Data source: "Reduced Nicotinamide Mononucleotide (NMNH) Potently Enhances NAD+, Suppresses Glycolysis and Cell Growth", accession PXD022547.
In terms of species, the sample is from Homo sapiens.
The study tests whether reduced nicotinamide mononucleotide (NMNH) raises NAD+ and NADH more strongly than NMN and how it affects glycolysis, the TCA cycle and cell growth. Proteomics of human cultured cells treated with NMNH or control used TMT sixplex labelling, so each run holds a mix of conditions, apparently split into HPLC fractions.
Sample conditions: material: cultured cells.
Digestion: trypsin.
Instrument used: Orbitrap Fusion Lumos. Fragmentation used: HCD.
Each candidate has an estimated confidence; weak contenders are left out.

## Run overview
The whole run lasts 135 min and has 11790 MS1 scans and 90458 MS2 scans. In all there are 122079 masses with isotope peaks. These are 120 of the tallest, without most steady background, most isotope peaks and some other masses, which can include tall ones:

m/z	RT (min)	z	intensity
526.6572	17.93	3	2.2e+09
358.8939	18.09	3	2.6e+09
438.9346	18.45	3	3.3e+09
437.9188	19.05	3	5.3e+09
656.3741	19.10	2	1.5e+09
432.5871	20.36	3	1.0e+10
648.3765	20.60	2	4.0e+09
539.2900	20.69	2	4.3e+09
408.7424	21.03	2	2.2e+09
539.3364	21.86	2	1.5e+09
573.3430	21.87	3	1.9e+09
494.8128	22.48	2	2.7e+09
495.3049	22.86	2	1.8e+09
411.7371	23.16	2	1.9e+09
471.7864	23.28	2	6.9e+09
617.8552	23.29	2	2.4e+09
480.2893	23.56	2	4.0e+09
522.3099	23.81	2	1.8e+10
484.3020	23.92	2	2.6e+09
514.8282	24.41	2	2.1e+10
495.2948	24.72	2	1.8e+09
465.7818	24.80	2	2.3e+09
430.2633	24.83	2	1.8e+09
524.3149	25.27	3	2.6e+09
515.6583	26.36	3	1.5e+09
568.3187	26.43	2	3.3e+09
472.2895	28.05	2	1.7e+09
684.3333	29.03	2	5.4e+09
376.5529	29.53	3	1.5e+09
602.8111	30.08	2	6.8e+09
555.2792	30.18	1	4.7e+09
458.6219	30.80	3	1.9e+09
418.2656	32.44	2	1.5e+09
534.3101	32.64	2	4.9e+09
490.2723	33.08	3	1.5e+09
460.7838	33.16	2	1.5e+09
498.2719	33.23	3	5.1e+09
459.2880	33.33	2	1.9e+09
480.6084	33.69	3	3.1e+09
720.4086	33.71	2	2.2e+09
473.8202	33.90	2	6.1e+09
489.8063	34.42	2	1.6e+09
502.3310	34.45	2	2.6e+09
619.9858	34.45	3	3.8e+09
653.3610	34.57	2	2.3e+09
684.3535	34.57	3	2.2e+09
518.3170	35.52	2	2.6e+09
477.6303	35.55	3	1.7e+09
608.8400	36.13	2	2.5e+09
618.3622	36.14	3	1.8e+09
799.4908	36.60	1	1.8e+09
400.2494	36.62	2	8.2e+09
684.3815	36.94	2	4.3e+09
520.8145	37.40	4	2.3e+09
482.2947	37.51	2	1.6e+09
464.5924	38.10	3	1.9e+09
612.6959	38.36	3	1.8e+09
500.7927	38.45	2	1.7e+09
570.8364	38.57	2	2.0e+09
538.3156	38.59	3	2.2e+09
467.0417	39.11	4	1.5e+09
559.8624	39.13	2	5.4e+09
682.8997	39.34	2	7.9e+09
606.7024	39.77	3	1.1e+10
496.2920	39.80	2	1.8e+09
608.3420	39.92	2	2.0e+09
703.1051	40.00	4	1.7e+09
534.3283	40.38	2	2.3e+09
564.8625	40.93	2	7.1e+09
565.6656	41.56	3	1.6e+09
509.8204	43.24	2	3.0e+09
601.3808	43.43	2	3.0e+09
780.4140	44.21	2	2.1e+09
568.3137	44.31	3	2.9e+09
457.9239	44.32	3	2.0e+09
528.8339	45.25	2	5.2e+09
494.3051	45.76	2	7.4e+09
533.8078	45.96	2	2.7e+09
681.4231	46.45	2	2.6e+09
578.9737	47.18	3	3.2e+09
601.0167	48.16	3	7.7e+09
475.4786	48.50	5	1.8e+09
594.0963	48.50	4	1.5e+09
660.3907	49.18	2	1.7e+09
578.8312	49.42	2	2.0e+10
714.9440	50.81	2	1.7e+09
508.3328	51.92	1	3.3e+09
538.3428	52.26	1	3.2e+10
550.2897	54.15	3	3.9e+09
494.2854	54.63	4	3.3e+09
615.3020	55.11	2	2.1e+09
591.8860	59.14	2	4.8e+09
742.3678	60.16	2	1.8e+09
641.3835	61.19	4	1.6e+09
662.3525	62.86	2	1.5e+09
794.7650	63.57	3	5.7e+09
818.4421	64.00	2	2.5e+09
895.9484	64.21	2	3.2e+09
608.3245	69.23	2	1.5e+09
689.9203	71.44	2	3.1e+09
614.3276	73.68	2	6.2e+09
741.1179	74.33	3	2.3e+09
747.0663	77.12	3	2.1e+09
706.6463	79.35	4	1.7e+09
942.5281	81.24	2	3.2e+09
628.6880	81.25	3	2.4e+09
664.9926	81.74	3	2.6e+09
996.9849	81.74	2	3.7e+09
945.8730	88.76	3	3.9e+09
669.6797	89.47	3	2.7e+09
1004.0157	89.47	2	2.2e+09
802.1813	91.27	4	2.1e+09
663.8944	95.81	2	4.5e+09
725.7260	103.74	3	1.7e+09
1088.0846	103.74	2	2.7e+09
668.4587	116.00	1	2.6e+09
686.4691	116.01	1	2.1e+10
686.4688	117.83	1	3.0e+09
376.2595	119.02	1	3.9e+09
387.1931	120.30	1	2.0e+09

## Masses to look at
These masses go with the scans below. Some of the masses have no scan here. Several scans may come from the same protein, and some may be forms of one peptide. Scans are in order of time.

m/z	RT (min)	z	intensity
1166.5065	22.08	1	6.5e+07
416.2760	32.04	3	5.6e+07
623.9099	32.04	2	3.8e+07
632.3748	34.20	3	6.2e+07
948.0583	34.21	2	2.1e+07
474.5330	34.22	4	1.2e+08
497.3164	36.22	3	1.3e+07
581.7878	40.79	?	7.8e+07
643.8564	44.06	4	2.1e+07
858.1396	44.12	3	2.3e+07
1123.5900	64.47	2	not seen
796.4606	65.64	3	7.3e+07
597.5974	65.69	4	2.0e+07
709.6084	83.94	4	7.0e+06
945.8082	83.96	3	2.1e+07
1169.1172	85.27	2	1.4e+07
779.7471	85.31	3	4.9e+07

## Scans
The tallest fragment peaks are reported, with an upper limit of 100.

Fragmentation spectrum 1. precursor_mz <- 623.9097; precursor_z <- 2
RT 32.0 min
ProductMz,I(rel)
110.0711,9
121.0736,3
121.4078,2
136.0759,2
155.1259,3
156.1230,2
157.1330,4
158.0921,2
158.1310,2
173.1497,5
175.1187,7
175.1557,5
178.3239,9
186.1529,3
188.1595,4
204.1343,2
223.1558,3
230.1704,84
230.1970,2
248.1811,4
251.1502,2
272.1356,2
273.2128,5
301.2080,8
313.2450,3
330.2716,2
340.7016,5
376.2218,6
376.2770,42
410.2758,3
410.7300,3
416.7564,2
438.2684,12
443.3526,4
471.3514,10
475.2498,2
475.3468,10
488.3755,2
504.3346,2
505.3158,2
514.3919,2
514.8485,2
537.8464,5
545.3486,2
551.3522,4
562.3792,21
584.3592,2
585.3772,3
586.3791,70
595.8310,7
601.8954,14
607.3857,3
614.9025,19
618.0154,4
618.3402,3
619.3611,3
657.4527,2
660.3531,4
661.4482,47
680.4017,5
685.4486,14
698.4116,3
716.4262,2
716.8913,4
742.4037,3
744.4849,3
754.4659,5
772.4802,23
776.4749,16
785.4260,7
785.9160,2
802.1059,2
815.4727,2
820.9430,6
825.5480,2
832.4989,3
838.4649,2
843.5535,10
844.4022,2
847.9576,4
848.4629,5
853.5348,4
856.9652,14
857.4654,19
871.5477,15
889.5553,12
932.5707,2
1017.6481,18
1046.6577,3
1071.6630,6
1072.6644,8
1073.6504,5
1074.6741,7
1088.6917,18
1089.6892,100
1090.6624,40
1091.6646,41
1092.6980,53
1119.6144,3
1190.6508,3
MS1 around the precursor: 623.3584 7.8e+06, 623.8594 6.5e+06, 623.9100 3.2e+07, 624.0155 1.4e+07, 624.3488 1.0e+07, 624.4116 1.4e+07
Ion assignments: 230.1704: intact tag | 330.2716: a1 | 376.2770: y1 | 443.3526: a2 | 471.3514: b2 | 475.3468: y2 | 545.3486: y3-NH3 | 562.3792: y3 | 586.3791: b3 | 614.9025: precursor-H2O²⁺ | 657.4527: a4 | 661.4482: y4 | 685.4486: b4 | 744.4849: a5 | 754.4659: b5-H2O | 772.4802: b5 | 776.4749: y5 | 843.5535: a6 | 853.5348: b6-H2O | 871.5477: b6 | 889.5553: y6
Best candidate: (tmt)-KLDVSVK(tmt)
Probability correct: 0.60
Next best: K(tmt)LDVSVK(tmt) [0.25]; something unlisted [0.15]
Same sequence; the site is what is uncertain.
From: Extended synaptotagmin-1 (ESYT1, Q9BSJ8)

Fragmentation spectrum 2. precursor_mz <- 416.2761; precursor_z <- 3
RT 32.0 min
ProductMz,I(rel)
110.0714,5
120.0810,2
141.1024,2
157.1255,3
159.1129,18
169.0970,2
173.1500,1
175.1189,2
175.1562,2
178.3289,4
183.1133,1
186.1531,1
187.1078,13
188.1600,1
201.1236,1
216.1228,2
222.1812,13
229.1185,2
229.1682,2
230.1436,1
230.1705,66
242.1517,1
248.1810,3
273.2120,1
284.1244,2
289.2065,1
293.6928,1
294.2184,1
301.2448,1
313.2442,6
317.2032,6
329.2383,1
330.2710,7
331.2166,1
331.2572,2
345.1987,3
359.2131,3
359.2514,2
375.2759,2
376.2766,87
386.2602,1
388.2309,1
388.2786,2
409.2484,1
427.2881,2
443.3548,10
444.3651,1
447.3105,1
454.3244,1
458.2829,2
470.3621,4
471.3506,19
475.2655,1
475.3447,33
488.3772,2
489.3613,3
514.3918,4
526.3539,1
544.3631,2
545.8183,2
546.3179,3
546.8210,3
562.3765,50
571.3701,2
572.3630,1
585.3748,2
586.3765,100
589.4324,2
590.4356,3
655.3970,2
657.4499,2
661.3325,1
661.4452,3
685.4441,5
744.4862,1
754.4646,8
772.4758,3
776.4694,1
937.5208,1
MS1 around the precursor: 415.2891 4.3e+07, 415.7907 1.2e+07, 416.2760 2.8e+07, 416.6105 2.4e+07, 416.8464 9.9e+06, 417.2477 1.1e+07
Ion assignments: 159.1129: int VS-CO | 169.0970: int VS-H2O | 187.1078: int VS | 201.1236: int LD-CO | 229.1185: int LD | 230.1705: intact tag | 293.6928: b3²⁺ | 330.2710: a1 | 359.2514: y1-NH3 | 376.2766: y1 | 443.3548: a2 | 454.3244: b2-NH3 | 471.3506: b2 | 475.3447: y2 | 544.3631: y3-H2O | 562.3765: y3 | 586.3765: b3 | 657.4499: a4 | 661.4452: y4 | 685.4441: b4 | 744.4862: a5 | 754.4646: b5-H2O | 772.4758: b5 | 776.4694: y5
Best candidate: K(tmt)LDVSVK(tmt)
Probability correct: 0.75
Next best: (tmt)-KLDVSVK(tmt) [0.10]; something unlisted [0.15]
Same sequence; the site is what is uncertain.
From: Extended synaptotagmin-1 (ESYT1, Q9BSJ8), if the peptide is right

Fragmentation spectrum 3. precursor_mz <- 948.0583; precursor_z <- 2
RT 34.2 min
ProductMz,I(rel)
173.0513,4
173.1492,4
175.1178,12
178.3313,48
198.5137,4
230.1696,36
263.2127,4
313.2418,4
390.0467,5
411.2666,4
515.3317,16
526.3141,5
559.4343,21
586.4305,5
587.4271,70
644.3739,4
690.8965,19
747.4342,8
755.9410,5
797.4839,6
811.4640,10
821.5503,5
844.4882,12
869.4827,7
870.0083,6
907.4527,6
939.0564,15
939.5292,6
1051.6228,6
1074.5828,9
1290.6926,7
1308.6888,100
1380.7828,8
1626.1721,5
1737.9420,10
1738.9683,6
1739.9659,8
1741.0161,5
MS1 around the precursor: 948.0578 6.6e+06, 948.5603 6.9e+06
Ion assignments: 175.1178: y1 | 230.1696: intact tag | 515.3317: y4 | 559.4343: a1 | 587.4271: b1 | 644.3739: y5 | 690.8965: b8²⁺ | 747.4342: b9²⁺ | 811.4640: b10²⁺ | 821.5503: b3 | 844.4882: y7 | 939.0564: precursor-H2O²⁺ | 939.5292: precursor-NH3²⁺ | 1051.6228: b5 | 1074.5828: y9 | 1290.6926: y11-H2O | 1308.6888: y11 | 1380.7828: b8
Best candidate: (tmt)-K(tmt)PHTESLELQVR
Probability correct: 0.99
From: Extended synaptotagmin-1 (ESYT1, Q9BSJ8)

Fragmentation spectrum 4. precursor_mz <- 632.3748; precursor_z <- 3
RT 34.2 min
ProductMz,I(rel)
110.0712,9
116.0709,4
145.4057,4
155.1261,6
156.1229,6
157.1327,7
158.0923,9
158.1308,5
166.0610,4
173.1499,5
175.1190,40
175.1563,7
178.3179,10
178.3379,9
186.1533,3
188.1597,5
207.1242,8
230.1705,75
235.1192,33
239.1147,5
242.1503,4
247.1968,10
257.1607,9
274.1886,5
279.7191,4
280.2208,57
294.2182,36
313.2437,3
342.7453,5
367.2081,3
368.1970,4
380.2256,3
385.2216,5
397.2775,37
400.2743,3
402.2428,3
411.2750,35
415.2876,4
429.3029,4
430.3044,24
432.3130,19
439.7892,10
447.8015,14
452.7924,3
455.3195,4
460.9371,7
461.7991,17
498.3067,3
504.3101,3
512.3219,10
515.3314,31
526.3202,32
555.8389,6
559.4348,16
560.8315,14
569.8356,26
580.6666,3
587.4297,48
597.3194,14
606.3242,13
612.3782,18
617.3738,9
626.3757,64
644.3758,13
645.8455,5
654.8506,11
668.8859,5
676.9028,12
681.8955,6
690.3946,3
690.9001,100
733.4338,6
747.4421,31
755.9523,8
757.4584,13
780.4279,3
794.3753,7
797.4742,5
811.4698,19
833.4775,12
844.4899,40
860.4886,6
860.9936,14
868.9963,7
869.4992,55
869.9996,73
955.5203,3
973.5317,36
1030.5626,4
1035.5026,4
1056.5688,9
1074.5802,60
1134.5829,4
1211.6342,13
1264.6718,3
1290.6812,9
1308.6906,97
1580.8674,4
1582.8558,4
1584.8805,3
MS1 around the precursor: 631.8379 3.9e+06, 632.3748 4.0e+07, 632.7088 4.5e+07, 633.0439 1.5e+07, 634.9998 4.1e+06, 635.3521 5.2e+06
The same neutral mass as scan 3, at another charge and at about the same time. Shared peaks include scan 3's b9²⁺, b10²⁺, y1, y4, y5, y7, y9 and y11.
Ion assignments: 110.0712: imm(H) | 158.0923: y1-NH3 | 175.1190: y1 | 207.1242: int PH-CO | 230.1705: intact tag | 235.1192: int PH | 239.1147: int HT | 242.1503: int LQ | 257.1607: y2-NH3 | 274.1886: y2 | 294.2182: b1²⁺ | 342.7453: b2²⁺ | 385.2216: y3-NH3 | 402.2428: y3 | 411.2750: b3²⁺ | 452.7924: b4-H2O²⁺ | 461.7991: b4²⁺ | 498.3067: y4-NH3 | 515.3314: y4 | 526.3202: b5²⁺ | 559.4348: a1 | 560.8315: b6-H2O²⁺ | 569.8356: b6²⁺ | 587.4297: b1 | 597.3194: y10-H2O²⁺ | 606.3242: y10²⁺ | 617.3738: b7-H2O²⁺ | 626.3757: b7²⁺ | 644.3758: y5 | 645.8455: y11-H2O²⁺ | 654.8506: y11²⁺ | 681.8955: b8-H2O²⁺ | 690.9001: b8²⁺ | 747.4421: b9²⁺ | 757.4584: y6 | 811.4698: b10²⁺ | 844.4899: y7 | 955.5203: y8-H2O | 973.5317: y8 | 1056.5688: y9-H2O | 1074.5802: y9 | 1211.6342: y10 | 1290.6812: y11-H2O | 1308.6906: y11
Best candidate: (tmt)-K(tmt)PHTESLELQVR
Probability correct: 0.99
From: Extended synaptotagmin-1 (ESYT1, Q9BSJ8)

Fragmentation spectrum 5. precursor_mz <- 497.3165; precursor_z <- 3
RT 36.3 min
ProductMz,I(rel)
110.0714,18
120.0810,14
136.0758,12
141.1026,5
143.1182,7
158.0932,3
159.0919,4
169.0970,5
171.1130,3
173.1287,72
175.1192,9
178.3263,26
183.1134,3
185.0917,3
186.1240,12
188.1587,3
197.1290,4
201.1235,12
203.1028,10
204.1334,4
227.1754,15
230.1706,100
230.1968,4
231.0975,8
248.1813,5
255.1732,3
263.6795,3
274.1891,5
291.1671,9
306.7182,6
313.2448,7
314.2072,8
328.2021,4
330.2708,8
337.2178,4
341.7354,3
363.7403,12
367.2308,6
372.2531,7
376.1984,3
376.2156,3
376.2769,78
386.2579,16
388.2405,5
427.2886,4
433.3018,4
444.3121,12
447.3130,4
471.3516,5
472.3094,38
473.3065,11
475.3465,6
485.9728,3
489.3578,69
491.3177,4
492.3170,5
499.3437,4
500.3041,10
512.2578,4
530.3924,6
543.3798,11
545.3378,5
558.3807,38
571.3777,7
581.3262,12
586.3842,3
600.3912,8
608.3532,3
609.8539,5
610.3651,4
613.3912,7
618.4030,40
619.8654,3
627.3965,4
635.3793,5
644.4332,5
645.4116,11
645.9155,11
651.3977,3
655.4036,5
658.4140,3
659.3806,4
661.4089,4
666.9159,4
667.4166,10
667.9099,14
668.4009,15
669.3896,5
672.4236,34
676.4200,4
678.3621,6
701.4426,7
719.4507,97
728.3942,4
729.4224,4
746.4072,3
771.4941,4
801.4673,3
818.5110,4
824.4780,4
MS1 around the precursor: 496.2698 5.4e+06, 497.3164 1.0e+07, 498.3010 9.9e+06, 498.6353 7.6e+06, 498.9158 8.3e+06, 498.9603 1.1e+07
Ion assignments: 173.1287: a2 | 183.1134: b2-H2O | 201.1235: b2 | 203.1028: int TE-CO | 230.1706: intact tag | 231.0975: int TE | 328.2021: b4-NH3²⁺ | 376.2769: y1 | 444.3121: int K(tmt)N-CO | 471.3516: y2-H2O | 472.3094: int K(tmt)N | 489.3578: y2 | 491.3177: precursor-H2O³⁺ | 530.3924: a3 | 558.3807: b3 | 571.3777: int K(tmt)NV | 600.3912: y3-H2O | 618.4030: y3 | 644.4332: a4 | 645.4116: y7²⁺ | 645.9155: y7²⁺ isotope | 655.4036: b4-NH3 | 672.4236: b4 | 701.4426: y4-H2O | 719.4507: y4 | 771.4941: b5 | 818.5110: y5
Best candidate: SIK(tmt)NVTELK(tmt)
Probability correct: 0.99
From: Replication termination factor 2 (RTF2, Q9BY42)

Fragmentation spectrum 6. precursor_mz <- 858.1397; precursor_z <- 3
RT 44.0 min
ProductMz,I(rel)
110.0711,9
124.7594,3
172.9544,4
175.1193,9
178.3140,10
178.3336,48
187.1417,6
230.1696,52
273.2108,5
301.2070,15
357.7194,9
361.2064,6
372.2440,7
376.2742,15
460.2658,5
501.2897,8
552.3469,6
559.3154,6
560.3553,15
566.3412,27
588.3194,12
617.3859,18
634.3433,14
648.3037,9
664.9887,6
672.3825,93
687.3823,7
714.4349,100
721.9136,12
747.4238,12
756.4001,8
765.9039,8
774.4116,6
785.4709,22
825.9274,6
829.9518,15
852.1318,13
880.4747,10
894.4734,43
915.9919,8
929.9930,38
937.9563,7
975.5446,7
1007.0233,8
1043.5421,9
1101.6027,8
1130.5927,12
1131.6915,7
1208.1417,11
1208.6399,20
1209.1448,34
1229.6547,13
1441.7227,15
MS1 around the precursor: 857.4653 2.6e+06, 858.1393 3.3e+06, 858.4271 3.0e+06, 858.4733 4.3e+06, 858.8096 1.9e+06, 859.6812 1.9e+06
Ion assignments: 230.1696: intact tag | 273.2108: a1 | 301.2070: b1 | 357.7194: y5²⁺ | 372.2440: b2 | 376.2742: y1 | 501.2897: b3 | 560.3553: y3 | 566.3412: b7²⁺ | 588.3194: b4 | 617.3859: y4 | 672.3825: b9²⁺ | 687.3823: b5 | 714.4349: y5 | 721.9136: b10²⁺ | 756.4001: b6-H2O | 774.4116: b6 | 785.4709: y6 | 829.9518: b12²⁺ | 852.1318: precursor-H2O³⁺ | 894.4734: b13²⁺ | 929.9930: b14²⁺ | 1007.0233: b16²⁺ | 1043.5421: y8 | 1130.5927: y9 | 1131.6915: b7 | 1229.6547: y10 | 1441.7227: y12
Best candidate: (tmt)-AAESVSK(tmt)PDVSEEAPGPSK(tmt)
Probability correct: 0.99
From: Replication termination factor 2 (RTF2, Q9BY42)

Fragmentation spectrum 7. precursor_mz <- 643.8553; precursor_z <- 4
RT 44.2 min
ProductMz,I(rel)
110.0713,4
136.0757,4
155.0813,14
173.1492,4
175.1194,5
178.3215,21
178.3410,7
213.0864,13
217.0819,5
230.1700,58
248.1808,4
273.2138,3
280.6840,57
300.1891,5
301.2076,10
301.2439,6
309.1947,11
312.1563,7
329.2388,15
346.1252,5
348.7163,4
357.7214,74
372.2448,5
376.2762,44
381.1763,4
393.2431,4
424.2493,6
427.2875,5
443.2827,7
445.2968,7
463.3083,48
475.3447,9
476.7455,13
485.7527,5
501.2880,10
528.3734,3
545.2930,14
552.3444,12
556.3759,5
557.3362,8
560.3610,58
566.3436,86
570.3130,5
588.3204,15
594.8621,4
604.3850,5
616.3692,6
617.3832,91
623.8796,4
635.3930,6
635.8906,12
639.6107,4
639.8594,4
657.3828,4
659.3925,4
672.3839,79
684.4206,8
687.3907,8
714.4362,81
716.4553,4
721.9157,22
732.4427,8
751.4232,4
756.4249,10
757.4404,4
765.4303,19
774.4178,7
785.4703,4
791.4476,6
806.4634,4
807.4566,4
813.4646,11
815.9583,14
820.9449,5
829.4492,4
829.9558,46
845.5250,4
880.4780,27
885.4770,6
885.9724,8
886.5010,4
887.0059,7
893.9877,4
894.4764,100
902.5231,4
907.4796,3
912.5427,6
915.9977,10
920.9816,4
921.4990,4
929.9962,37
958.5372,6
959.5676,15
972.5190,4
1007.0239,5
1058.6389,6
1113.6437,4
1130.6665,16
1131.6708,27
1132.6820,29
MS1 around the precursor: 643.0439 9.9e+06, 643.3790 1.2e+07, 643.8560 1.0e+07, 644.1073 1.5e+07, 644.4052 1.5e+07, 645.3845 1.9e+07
The same neutral mass as scan 6, at another charge and at about the same time. The peaks in common include that scan's b14²⁺, b16²⁺, y1, y3, y4, y5, y5²⁺ and y6.
Ion assignments: 155.0813: int PG | 213.0864: int PD | 217.0819: int ES | 230.1700: intact tag | 273.2138: a1 | 280.6840: y3²⁺ | 300.1891: y4-H2O²⁺ | 301.2076: b1 | 309.1947: y4²⁺ | 312.1563: int PDV | 346.1252: int SEE | 348.7163: y5-H2O²⁺ | 357.7214: y5²⁺ | 372.2448: b2 | 376.2762: y1 | 393.2431: y6²⁺ | 445.2968: y2-H2O | 463.3083: y2 | 501.2880: b3 | 557.3362: b7-H2O²⁺ | 560.3610: y3 | 566.3436: b7²⁺ | 570.3130: b4-H2O | 588.3204: b4 | 617.3832: y4 | 659.3925: a5 | 672.3839: b9²⁺ | 687.3907: b5 | 714.4362: y5 | 721.9157: b10²⁺ | 756.4249: b11-H2O²⁺ | 765.4303: b11²⁺ | 774.4178: b6 | 785.4703: y6 | 820.9449: b12-H2O²⁺ | 829.9558: b12²⁺ | 885.4770: b13-H2O²⁺ | 885.9724: b13-H2O²⁺ isotope | 894.4764: b13²⁺ | 920.9816: b14-H2O²⁺ | 929.9962: b14²⁺ | 1007.0239: b16²⁺ | 1131.6708: b7 | 1132.6820: b7 isotope
Best candidate: (tmt)-AAESVSK(tmt)PDVSEEAPGPSK(tmt)
Probability correct: 0.99
From: Replication termination factor 2 (RTF2, Q9BY42)

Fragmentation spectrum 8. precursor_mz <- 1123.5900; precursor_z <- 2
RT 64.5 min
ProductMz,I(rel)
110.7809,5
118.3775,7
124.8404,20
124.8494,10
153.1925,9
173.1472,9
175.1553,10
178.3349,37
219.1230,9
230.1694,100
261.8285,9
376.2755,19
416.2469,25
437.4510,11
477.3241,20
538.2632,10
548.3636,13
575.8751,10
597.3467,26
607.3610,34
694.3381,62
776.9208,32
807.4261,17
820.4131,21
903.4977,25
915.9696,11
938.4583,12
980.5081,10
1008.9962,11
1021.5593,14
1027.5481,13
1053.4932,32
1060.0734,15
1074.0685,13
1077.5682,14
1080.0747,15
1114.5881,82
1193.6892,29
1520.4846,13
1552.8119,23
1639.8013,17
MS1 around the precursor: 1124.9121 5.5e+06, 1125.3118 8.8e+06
Ion assignments: 230.1694: intact tag | 416.2469: b1 | 597.3467: y7²⁺ | 607.3610: y4 | 694.3381: b3 | 776.9208: y10²⁺ | 807.4261: b4 | 820.4131: b9²⁺ | 915.9696: y12²⁺ | 938.4583: b5 | 1027.5481: b11²⁺ | 1053.4932: b6 | 1114.5881: precursor-H2O²⁺ | 1193.6892: y7 | 1552.8119: y10 | 1639.8013: b9
Best candidate: (tmt)-WYDLMDNK(tmt)DK(tmt)GSS
Probability correct: 0.99
From: Extended synaptotagmin-1 (ESYT1, Q9BSJ8)

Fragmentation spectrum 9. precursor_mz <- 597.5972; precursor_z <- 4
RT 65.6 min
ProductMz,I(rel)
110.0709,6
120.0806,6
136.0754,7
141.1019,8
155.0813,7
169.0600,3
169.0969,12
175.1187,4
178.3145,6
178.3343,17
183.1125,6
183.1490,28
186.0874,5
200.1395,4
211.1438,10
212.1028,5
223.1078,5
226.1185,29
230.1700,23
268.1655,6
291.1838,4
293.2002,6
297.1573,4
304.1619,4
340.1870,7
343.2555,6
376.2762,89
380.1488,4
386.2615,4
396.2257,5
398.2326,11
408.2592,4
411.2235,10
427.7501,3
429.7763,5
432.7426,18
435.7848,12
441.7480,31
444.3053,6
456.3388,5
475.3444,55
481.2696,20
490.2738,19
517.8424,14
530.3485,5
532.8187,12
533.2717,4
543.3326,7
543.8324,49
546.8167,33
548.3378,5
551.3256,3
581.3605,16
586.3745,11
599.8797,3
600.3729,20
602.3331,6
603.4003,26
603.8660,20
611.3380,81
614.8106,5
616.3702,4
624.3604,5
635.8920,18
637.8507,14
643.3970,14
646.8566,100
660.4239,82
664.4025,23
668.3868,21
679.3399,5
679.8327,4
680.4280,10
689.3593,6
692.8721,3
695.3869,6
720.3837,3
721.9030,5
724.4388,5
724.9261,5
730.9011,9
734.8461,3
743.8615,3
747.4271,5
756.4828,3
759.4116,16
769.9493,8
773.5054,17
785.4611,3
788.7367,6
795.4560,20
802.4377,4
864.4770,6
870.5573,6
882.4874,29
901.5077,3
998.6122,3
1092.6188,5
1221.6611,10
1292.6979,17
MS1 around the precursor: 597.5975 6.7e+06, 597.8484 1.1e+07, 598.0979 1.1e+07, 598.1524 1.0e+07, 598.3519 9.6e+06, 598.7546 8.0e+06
Ion assignments: 110.0709: imm(H) | 141.1019: int AP-CO | 155.0813: int GP | 169.0969: int AP | 183.1490: int PL-CO | 186.0874: int GQ | 211.1438: int PL | 226.1185: int PAG | 230.1700: intact tag | 268.1655: int GPL | 291.1838: b3²⁺ | 297.1573: int APAG | 340.1870: int PLE | 343.2555: b1 | 376.2762: y1 | 396.2257: int PLGQ | 398.2326: b5²⁺ | 411.2235: int PLEA | 432.7426: b6-H2O²⁺ | 435.7848: y6²⁺ | 441.7480: b6²⁺ | 444.3053: b2 | 475.3444: y2 | 481.2696: b7-H2O²⁺ | 490.2738: b7²⁺ | 546.8167: b8²⁺ | 548.3378: y9²⁺ | 581.3605: b3 | 586.3745: y3-NH3 | 602.3331: b9-H2O²⁺ | 603.4003: y3 | 611.3380: b9²⁺ | 637.8507: b10-H2O²⁺ | 643.3970: y4-NH3 | 646.8566: b10²⁺ | 660.4239: y4 | 680.4280: b4 | 695.3869: b11²⁺ | 721.9030: b12-H2O²⁺ | 730.9011: b12²⁺ | 756.4828: y5-NH3 | 759.4116: b13²⁺ | 773.5054: y5 | 795.4560: b5 | 864.4770: b15²⁺ | 870.5573: y6 | 882.4874: b6 | 998.6122: y8 | 1092.6188: b8 | 1221.6611: b9 | 1292.6979: b10
Best candidate: (tmt)-LTHVDSPLEAPAGPLGQVK(tmt)
Probability correct: 0.99
From: Extended synaptotagmin-1 (ESYT1, Q9BSJ8)

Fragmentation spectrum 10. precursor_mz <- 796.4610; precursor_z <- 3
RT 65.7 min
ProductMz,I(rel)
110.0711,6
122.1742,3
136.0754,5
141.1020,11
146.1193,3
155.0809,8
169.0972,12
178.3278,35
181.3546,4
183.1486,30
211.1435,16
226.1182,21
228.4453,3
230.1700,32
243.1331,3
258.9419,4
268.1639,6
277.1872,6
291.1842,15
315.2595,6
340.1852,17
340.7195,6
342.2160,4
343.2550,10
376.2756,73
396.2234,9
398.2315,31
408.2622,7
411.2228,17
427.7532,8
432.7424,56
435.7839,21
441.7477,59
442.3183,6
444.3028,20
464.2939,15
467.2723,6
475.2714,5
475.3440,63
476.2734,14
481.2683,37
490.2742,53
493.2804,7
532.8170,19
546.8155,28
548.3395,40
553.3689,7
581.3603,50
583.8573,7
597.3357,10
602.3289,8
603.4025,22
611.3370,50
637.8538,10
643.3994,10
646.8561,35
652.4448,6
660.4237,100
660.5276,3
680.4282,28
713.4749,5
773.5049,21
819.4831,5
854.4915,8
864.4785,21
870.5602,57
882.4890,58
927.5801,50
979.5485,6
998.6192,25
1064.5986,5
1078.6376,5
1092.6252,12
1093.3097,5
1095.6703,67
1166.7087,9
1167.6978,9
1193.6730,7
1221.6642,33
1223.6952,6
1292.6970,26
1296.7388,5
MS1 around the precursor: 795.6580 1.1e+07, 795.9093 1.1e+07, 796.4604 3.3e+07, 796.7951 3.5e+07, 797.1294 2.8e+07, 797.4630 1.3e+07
The same neutral mass as scan 9, at another charge and at about the same time. Recurring here: scan 9's y2, y3, y4, y5, y6, y6²⁺, y8 and y9²⁺.
Ion assignments: 110.0711: imm(H) | 141.1020: int AP-CO | 155.0809: int GP | 169.0972: int AP | 183.1486: int PL-CO | 211.1435: int PL | 226.1182: int PAG | 230.1700: intact tag | 243.1331: int LE | 268.1639: int GPL | 291.1842: b3²⁺ | 315.2595: a1 | 340.1852: int PLE | 340.7195: b4²⁺ | 343.2550: b1 | 376.2756: y1 | 396.2234: int PLGQ | 398.2315: b5²⁺ | 411.2228: int PLEA | 432.7424: b6-H2O²⁺ | 435.7839: y6²⁺ | 441.7477: b6²⁺ | 444.3028: b2 | 464.2939: y7²⁺ | 475.3440: y2 | 481.2683: b7-H2O²⁺ | 490.2742: b7²⁺ | 493.2804: int PAGPLG | 546.8155: b8²⁺ | 548.3395: y9²⁺ | 553.3689: a3 | 581.3603: b3 | 583.8573: y10²⁺ | 602.3289: b9-H2O²⁺ | 603.4025: y3 | 611.3370: b9²⁺ | 637.8538: b10-H2O²⁺ | 643.3994: y4-NH3 | 646.8561: b10²⁺ | 660.4237: y4 | 680.4282: b4 | 773.5049: y5 | 854.4915: a6 | 864.4785: b15²⁺ | 870.5602: y6 | 882.4890: b6 | 927.5801: y7 | 979.5485: b7 | 998.6192: y8 | 1078.6376: y9-NH3 | 1092.6252: b8 | 1095.6703: y9 | 1166.7087: y10 | 1193.6730: a9 | 1221.6642: b9 | 1292.6970: b10
Best candidate: (tmt)-LTHVDSPLEAPAGPLGQVK(tmt)
Probability correct: 0.99
From: Extended synaptotagmin-1 (ESYT1, Q9BSJ8)

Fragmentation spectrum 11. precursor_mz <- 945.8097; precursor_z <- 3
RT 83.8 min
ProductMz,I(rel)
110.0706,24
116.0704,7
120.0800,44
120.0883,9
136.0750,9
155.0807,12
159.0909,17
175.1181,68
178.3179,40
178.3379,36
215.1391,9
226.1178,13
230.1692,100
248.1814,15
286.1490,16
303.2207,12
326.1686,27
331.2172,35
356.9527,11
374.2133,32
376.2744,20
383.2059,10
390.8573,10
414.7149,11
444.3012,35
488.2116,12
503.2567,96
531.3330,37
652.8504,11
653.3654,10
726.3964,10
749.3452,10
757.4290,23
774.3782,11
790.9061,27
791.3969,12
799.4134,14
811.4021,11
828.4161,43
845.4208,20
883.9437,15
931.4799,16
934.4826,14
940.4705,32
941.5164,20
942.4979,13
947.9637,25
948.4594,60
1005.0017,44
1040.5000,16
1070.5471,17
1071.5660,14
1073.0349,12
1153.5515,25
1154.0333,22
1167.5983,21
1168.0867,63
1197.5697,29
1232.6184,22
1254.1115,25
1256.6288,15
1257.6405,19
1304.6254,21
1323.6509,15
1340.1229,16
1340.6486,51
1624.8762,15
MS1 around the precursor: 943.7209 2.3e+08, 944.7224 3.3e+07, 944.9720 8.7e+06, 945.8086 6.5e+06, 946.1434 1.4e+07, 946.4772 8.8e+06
Ion assignments: 120.0800: imm(F) | 159.0909: imm(W) | 175.1181: y1 | 230.1692: intact tag | 286.1490: y2-NH3 | 303.2207: a1 | 326.1686: int PLD | 331.2172: b1 | 374.2133: y3 | 414.7149: y7²⁺ | 444.3012: b2 | 488.2116: int PEFN | 503.2567: y4 | 531.3330: b3 | 757.4290: b5 | 811.4021: y7-NH3 | 828.4161: y7 | 941.5164: y8 | 947.9637: b13²⁺ | 1070.5471: y9 | 1256.6288: y10 | 1257.6405: y10 isotope
Best candidate: (tmt)-TLSPEFNERFEWELPLDEAQR
Probability correct: 0.99
From: Extended synaptotagmin-1 (ESYT1, Q9BSJ8)

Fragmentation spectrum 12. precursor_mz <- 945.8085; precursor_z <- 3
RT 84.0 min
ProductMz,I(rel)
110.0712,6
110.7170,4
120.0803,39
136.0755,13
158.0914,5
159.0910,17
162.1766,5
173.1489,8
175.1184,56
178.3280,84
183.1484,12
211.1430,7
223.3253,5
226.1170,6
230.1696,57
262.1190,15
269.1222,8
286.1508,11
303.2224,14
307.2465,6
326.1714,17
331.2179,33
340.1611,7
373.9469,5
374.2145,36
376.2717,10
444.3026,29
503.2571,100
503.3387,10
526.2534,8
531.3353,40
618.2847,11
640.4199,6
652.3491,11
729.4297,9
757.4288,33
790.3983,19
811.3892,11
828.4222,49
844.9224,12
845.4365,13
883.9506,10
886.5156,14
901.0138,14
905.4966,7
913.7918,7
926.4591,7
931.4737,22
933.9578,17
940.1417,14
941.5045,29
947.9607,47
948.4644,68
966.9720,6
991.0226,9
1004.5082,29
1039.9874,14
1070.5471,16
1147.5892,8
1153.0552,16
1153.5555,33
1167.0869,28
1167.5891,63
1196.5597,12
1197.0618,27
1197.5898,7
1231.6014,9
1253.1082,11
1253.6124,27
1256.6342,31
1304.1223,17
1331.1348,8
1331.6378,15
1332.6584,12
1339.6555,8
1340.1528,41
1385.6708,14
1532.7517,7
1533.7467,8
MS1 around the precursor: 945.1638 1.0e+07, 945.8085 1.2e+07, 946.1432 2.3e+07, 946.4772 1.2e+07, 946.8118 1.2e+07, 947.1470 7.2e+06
Same precursor as scan 11 and at about the same time. Shared peaks include that scan's b13²⁺, y1, y3, y4, y7, y8, y9 and y10.
Ion assignments: 120.0803: imm(F) | 158.0914: y1-NH3 | 159.0910: imm(W) | 175.1184: y1 | 183.1484: int LP-CO | 211.1430: int LP | 230.1696: intact tag | 262.1190: int FN | 286.1508: y2-NH3 | 303.2224: a1 | 326.1714: int PLD | 331.2179: b1 | 374.2145: y3 | 444.3026: b2 | 503.2571: y4 | 503.3387: a3 | 526.2534: int PLDEA | 531.3353: b3 | 618.2847: y5 | 652.3491: b9²⁺ | 729.4297: a5 | 757.4288: b5 | 790.3983: b11²⁺ | 811.3892: y7-NH3 | 828.4222: y7 | 844.9224: y13²⁺ | 940.1417: precursor-NH3³⁺ | 941.5045: y8 | 947.9607: b13²⁺ | 948.4644: b13²⁺ isotope | 1004.5082: b14²⁺ | 1070.5471: y9 | 1147.5892: b8 | 1153.0552: y18²⁺ | 1153.5555: y18²⁺ isotope | 1167.0869: b17²⁺ | 1167.5891: b17²⁺ isotope | 1196.5597: y19²⁺ | 1197.0618: y19²⁺ isotope | 1231.6014: b18²⁺ | 1253.1082: y20²⁺ | 1253.6124: y20²⁺ isotope | 1256.6342: y10 | 1385.6708: y11 | 1532.7517: y12 | 1533.7467: y12 isotope
Best candidate: (tmt)-TLSPEFNERFEWELPLDEAQR
Probability correct: 0.99
From: Extended synaptotagmin-1 (ESYT1, Q9BSJ8)

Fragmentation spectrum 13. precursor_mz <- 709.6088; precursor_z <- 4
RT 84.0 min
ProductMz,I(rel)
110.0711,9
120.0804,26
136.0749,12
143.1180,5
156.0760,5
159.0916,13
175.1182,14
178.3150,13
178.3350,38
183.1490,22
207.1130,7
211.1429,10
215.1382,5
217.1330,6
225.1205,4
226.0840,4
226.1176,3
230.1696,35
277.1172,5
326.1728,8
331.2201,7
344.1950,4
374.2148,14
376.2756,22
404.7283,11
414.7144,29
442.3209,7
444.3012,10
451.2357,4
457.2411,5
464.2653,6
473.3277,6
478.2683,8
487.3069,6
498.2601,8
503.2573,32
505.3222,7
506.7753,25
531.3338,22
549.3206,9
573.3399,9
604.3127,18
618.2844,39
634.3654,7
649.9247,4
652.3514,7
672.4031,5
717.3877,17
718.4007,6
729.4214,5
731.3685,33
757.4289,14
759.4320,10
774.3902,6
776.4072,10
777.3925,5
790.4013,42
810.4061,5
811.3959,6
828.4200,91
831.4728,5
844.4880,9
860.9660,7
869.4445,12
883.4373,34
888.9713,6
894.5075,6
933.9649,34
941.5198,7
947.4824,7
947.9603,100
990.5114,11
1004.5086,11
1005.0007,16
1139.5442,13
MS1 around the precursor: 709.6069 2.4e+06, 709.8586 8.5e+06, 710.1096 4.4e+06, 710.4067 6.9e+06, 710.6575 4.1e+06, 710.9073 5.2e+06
Same neutral mass as scan 11, in a different charge state and at about the same time. Recurring here: that scan's b3, b5, b13²⁺, y1, y3, y4, y7 and y7²⁺.
Ion assignments: 120.0804: imm(F) | 159.0916: imm(W) | 175.1182: y1 | 183.1490: int LP-CO | 211.1429: int LP | 230.1696: intact tag | 277.1172: int EF | 326.1728: int PLD | 331.2201: b1 | 374.2148: y3 | 414.7144: y7²⁺ | 444.3012: b2 | 503.2573: y4 | 531.3338: b3 | 618.2844: y5 | 652.3514: b9²⁺ | 731.3685: y6 | 757.4289: b5 | 790.4013: b11²⁺ | 810.4061: y7-H2O | 811.3959: y7-NH3 | 828.4200: y7 | 883.4373: b12²⁺ | 947.9603: b13²⁺ | 1004.5086: b14²⁺
Best candidate: (tmt)-TLSPEFNERFEWELPLDEAQR
Probability correct: 0.99
From: Extended synaptotagmin-1 (ESYT1, Q9BSJ8)

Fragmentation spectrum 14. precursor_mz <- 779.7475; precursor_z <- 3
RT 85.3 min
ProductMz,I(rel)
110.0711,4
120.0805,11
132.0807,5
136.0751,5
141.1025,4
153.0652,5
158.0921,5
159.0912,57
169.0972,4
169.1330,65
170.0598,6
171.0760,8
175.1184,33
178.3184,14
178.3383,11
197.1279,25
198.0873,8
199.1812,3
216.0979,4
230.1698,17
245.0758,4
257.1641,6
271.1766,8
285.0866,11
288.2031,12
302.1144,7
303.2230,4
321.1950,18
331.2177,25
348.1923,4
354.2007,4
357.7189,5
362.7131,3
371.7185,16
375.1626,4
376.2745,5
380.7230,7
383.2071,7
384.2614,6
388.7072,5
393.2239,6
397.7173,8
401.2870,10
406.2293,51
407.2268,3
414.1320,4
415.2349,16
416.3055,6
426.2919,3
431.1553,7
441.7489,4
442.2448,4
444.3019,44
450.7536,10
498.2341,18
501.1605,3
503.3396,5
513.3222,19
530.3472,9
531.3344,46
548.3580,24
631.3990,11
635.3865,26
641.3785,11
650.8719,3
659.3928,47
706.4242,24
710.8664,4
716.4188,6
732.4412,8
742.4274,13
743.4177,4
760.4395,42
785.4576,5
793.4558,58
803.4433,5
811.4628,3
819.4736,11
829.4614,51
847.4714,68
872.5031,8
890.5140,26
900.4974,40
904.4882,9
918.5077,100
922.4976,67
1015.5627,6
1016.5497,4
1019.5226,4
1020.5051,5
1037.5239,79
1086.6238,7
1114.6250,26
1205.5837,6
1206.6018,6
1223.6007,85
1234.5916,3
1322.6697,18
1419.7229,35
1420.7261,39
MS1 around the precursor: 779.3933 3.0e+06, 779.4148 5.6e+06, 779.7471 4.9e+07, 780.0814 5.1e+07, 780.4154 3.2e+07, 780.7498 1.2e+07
Ion assignments: 120.0805: imm(F) | 141.1025: int AP-CO | 158.0921: y1-NH3 | 159.0912: imm(W) | 169.0972: int AP | 169.1330: int PV-CO | 175.1184: y1 | 197.1279: int PV | 198.0873: int SQ-H2O | 216.0979: int SQ | 230.1698: intact tag | 245.0758: int DE | 271.1766: y2-NH3 | 288.2031: y2 | 302.1144: int WD | 303.2230: a1 | 331.2177: b1 | 348.1923: int SFL | 383.2071: int PVW | 384.2614: y3-NH3 | 401.2870: y3 | 416.3055: a2 | 426.2919: b2-H2O | 431.1553: int WDE | 444.3019: b2 | 498.2341: int PVWD | 503.3396: a3 | 513.3222: b3-H2O | 530.3472: y4-H2O | 531.3344: b3 | 548.3580: y4 | 631.3990: a4 | 635.3865: y5 | 641.3785: b4-H2O | 659.3928: b4 | 706.4242: y6 | 732.4412: a5 | 742.4274: b5-H2O | 743.4177: b5-NH3 | 760.4395: b5 | 793.4558: y7 | 819.4736: a6 | 829.4614: b6-H2O | 847.4714: b6 | 890.5140: a7 | 900.4974: b7-H2O | 904.4882: y8-H2O | 918.5077: b7 | 922.4976: y8 | 1015.5627: b8 | 1019.5226: y9-H2O | 1020.5051: y9-NH3 | 1037.5239: y9 | 1114.6250: b9 | 1205.5837: y10-H2O | 1223.6007: y10 | 1322.6697: y11 | 1419.7229: y12 | 1420.7261: y12 isotope
Best candidate: (tmt)-TISQTSAPVWDESASFLIR
Probability correct: 0.99
From: Extended synaptotagmin-1 (ESYT1, Q9BSJ8)

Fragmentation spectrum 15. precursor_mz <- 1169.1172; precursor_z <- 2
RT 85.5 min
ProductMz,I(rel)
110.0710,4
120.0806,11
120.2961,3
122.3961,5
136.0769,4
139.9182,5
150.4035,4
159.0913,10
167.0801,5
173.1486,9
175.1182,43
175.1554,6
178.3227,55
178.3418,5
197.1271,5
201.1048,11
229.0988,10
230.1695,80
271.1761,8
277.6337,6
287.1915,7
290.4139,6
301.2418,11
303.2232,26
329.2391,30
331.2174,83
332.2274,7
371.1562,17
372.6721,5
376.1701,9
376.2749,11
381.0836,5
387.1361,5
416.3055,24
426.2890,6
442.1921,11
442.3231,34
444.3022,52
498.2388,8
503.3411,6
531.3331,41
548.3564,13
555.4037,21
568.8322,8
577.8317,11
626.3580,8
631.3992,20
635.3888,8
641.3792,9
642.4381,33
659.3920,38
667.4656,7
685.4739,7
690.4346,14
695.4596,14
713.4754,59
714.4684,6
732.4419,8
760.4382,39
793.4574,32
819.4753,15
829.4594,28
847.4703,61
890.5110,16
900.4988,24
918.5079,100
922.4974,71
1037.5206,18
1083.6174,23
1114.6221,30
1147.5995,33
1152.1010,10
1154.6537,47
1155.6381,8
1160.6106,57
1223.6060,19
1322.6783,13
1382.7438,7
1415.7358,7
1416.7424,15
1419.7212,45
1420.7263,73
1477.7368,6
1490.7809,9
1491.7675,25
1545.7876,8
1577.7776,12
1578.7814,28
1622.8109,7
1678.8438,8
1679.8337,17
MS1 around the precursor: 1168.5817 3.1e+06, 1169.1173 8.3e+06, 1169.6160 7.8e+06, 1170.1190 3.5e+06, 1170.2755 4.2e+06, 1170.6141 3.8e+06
The same neutral mass as scan 14, in a different charge state and at about the same time. Shared peaks include that scan's y4, y5, y7, y8, y9, y10, y11 and y12.
Ion assignments: 120.0806: imm(F) | 159.0913: imm(W) | 175.1182: y1 | 197.1271: int PV | 230.1695: intact tag | 271.1761: y2-NH3 | 303.2232: a1 | 331.2174: b1 | 416.3055: a2 | 426.2890: b2-H2O | 444.3022: b2 | 503.3411: a3 | 531.3331: b3 | 548.3564: y4 | 631.3992: a4 | 635.3888: y5 | 641.3792: b4-H2O | 659.3920: b4 | 732.4419: a5 | 760.4382: b5 | 793.4574: y7 | 819.4753: a6 | 829.4594: b6-H2O | 847.4703: b6 | 890.5110: a7 | 900.4988: b7-H2O | 918.5079: b7 | 922.4974: y8 | 1037.5206: y9 | 1114.6221: b9 | 1160.6106: precursor-NH3²⁺ | 1223.6060: y10 | 1322.6783: y11 | 1415.7358: b11 | 1419.7212: y12 | 1420.7263: y12 isotope | 1577.7776: y14 | 1678.8438: y15
Best candidate: (tmt)-TISQTSAPVWDESASFLIR
Probability correct: 0.99
From: Extended synaptotagmin-1 (ESYT1, Q9BSJ8)

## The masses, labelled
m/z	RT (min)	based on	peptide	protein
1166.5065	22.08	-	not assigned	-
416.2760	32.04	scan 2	K(tmt)LDVSVK(tmt) (uncertain)	ESYT1, if the peptide is right
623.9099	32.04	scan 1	(tmt)-KLDVSVK(tmt) (site uncertain)	ESYT1
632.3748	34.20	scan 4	(tmt)-K(tmt)PHTESLELQVR	ESYT1
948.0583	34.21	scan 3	(tmt)-K(tmt)PHTESLELQVR	ESYT1
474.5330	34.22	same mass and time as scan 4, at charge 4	(tmt)-K(tmt)PHTESLELQVR	ESYT1
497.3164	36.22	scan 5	SIK(tmt)NVTELK(tmt)	RTF2
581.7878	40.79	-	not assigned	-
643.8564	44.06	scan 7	(tmt)-AAESVSK(tmt)PDVSEEAPGPSK(tmt)	RTF2
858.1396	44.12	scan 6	(tmt)-AAESVSK(tmt)PDVSEEAPGPSK(tmt)	RTF2
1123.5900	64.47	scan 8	(tmt)-WYDLMDNK(tmt)DK(tmt)GSS	ESYT1
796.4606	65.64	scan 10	(tmt)-LTHVDSPLEAPAGPLGQVK(tmt)	ESYT1
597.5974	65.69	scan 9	(tmt)-LTHVDSPLEAPAGPLGQVK(tmt)	ESYT1
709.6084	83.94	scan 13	(tmt)-TLSPEFNERFEWELPLDEAQR	ESYT1
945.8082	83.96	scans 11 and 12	(tmt)-TLSPEFNERFEWELPLDEAQR	ESYT1
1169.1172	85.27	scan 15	(tmt)-TISQTSAPVWDESASFLIR	ESYT1
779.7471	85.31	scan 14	(tmt)-TISQTSAPVWDESASFLIR	ESYT1

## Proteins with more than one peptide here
- Scans 1, 3, 4, 8, 9, 10, 11, 12, 13, 14 and 15: 6 peptides of Extended synaptotagmin-1 (ESYT1, Q9BSJ8). These scans cover residues 836-866, 958-976, 1032-1052, 1054-1060 and 1092-1104 of its 1104 residues. Scan 2 may belong here too.
- Scans 5, 6 and 7: 2 peptides of Replication termination factor 2 (RTF2, Q9BY42). These scans cover residues 84-92 and 204-222 of its 306 residues.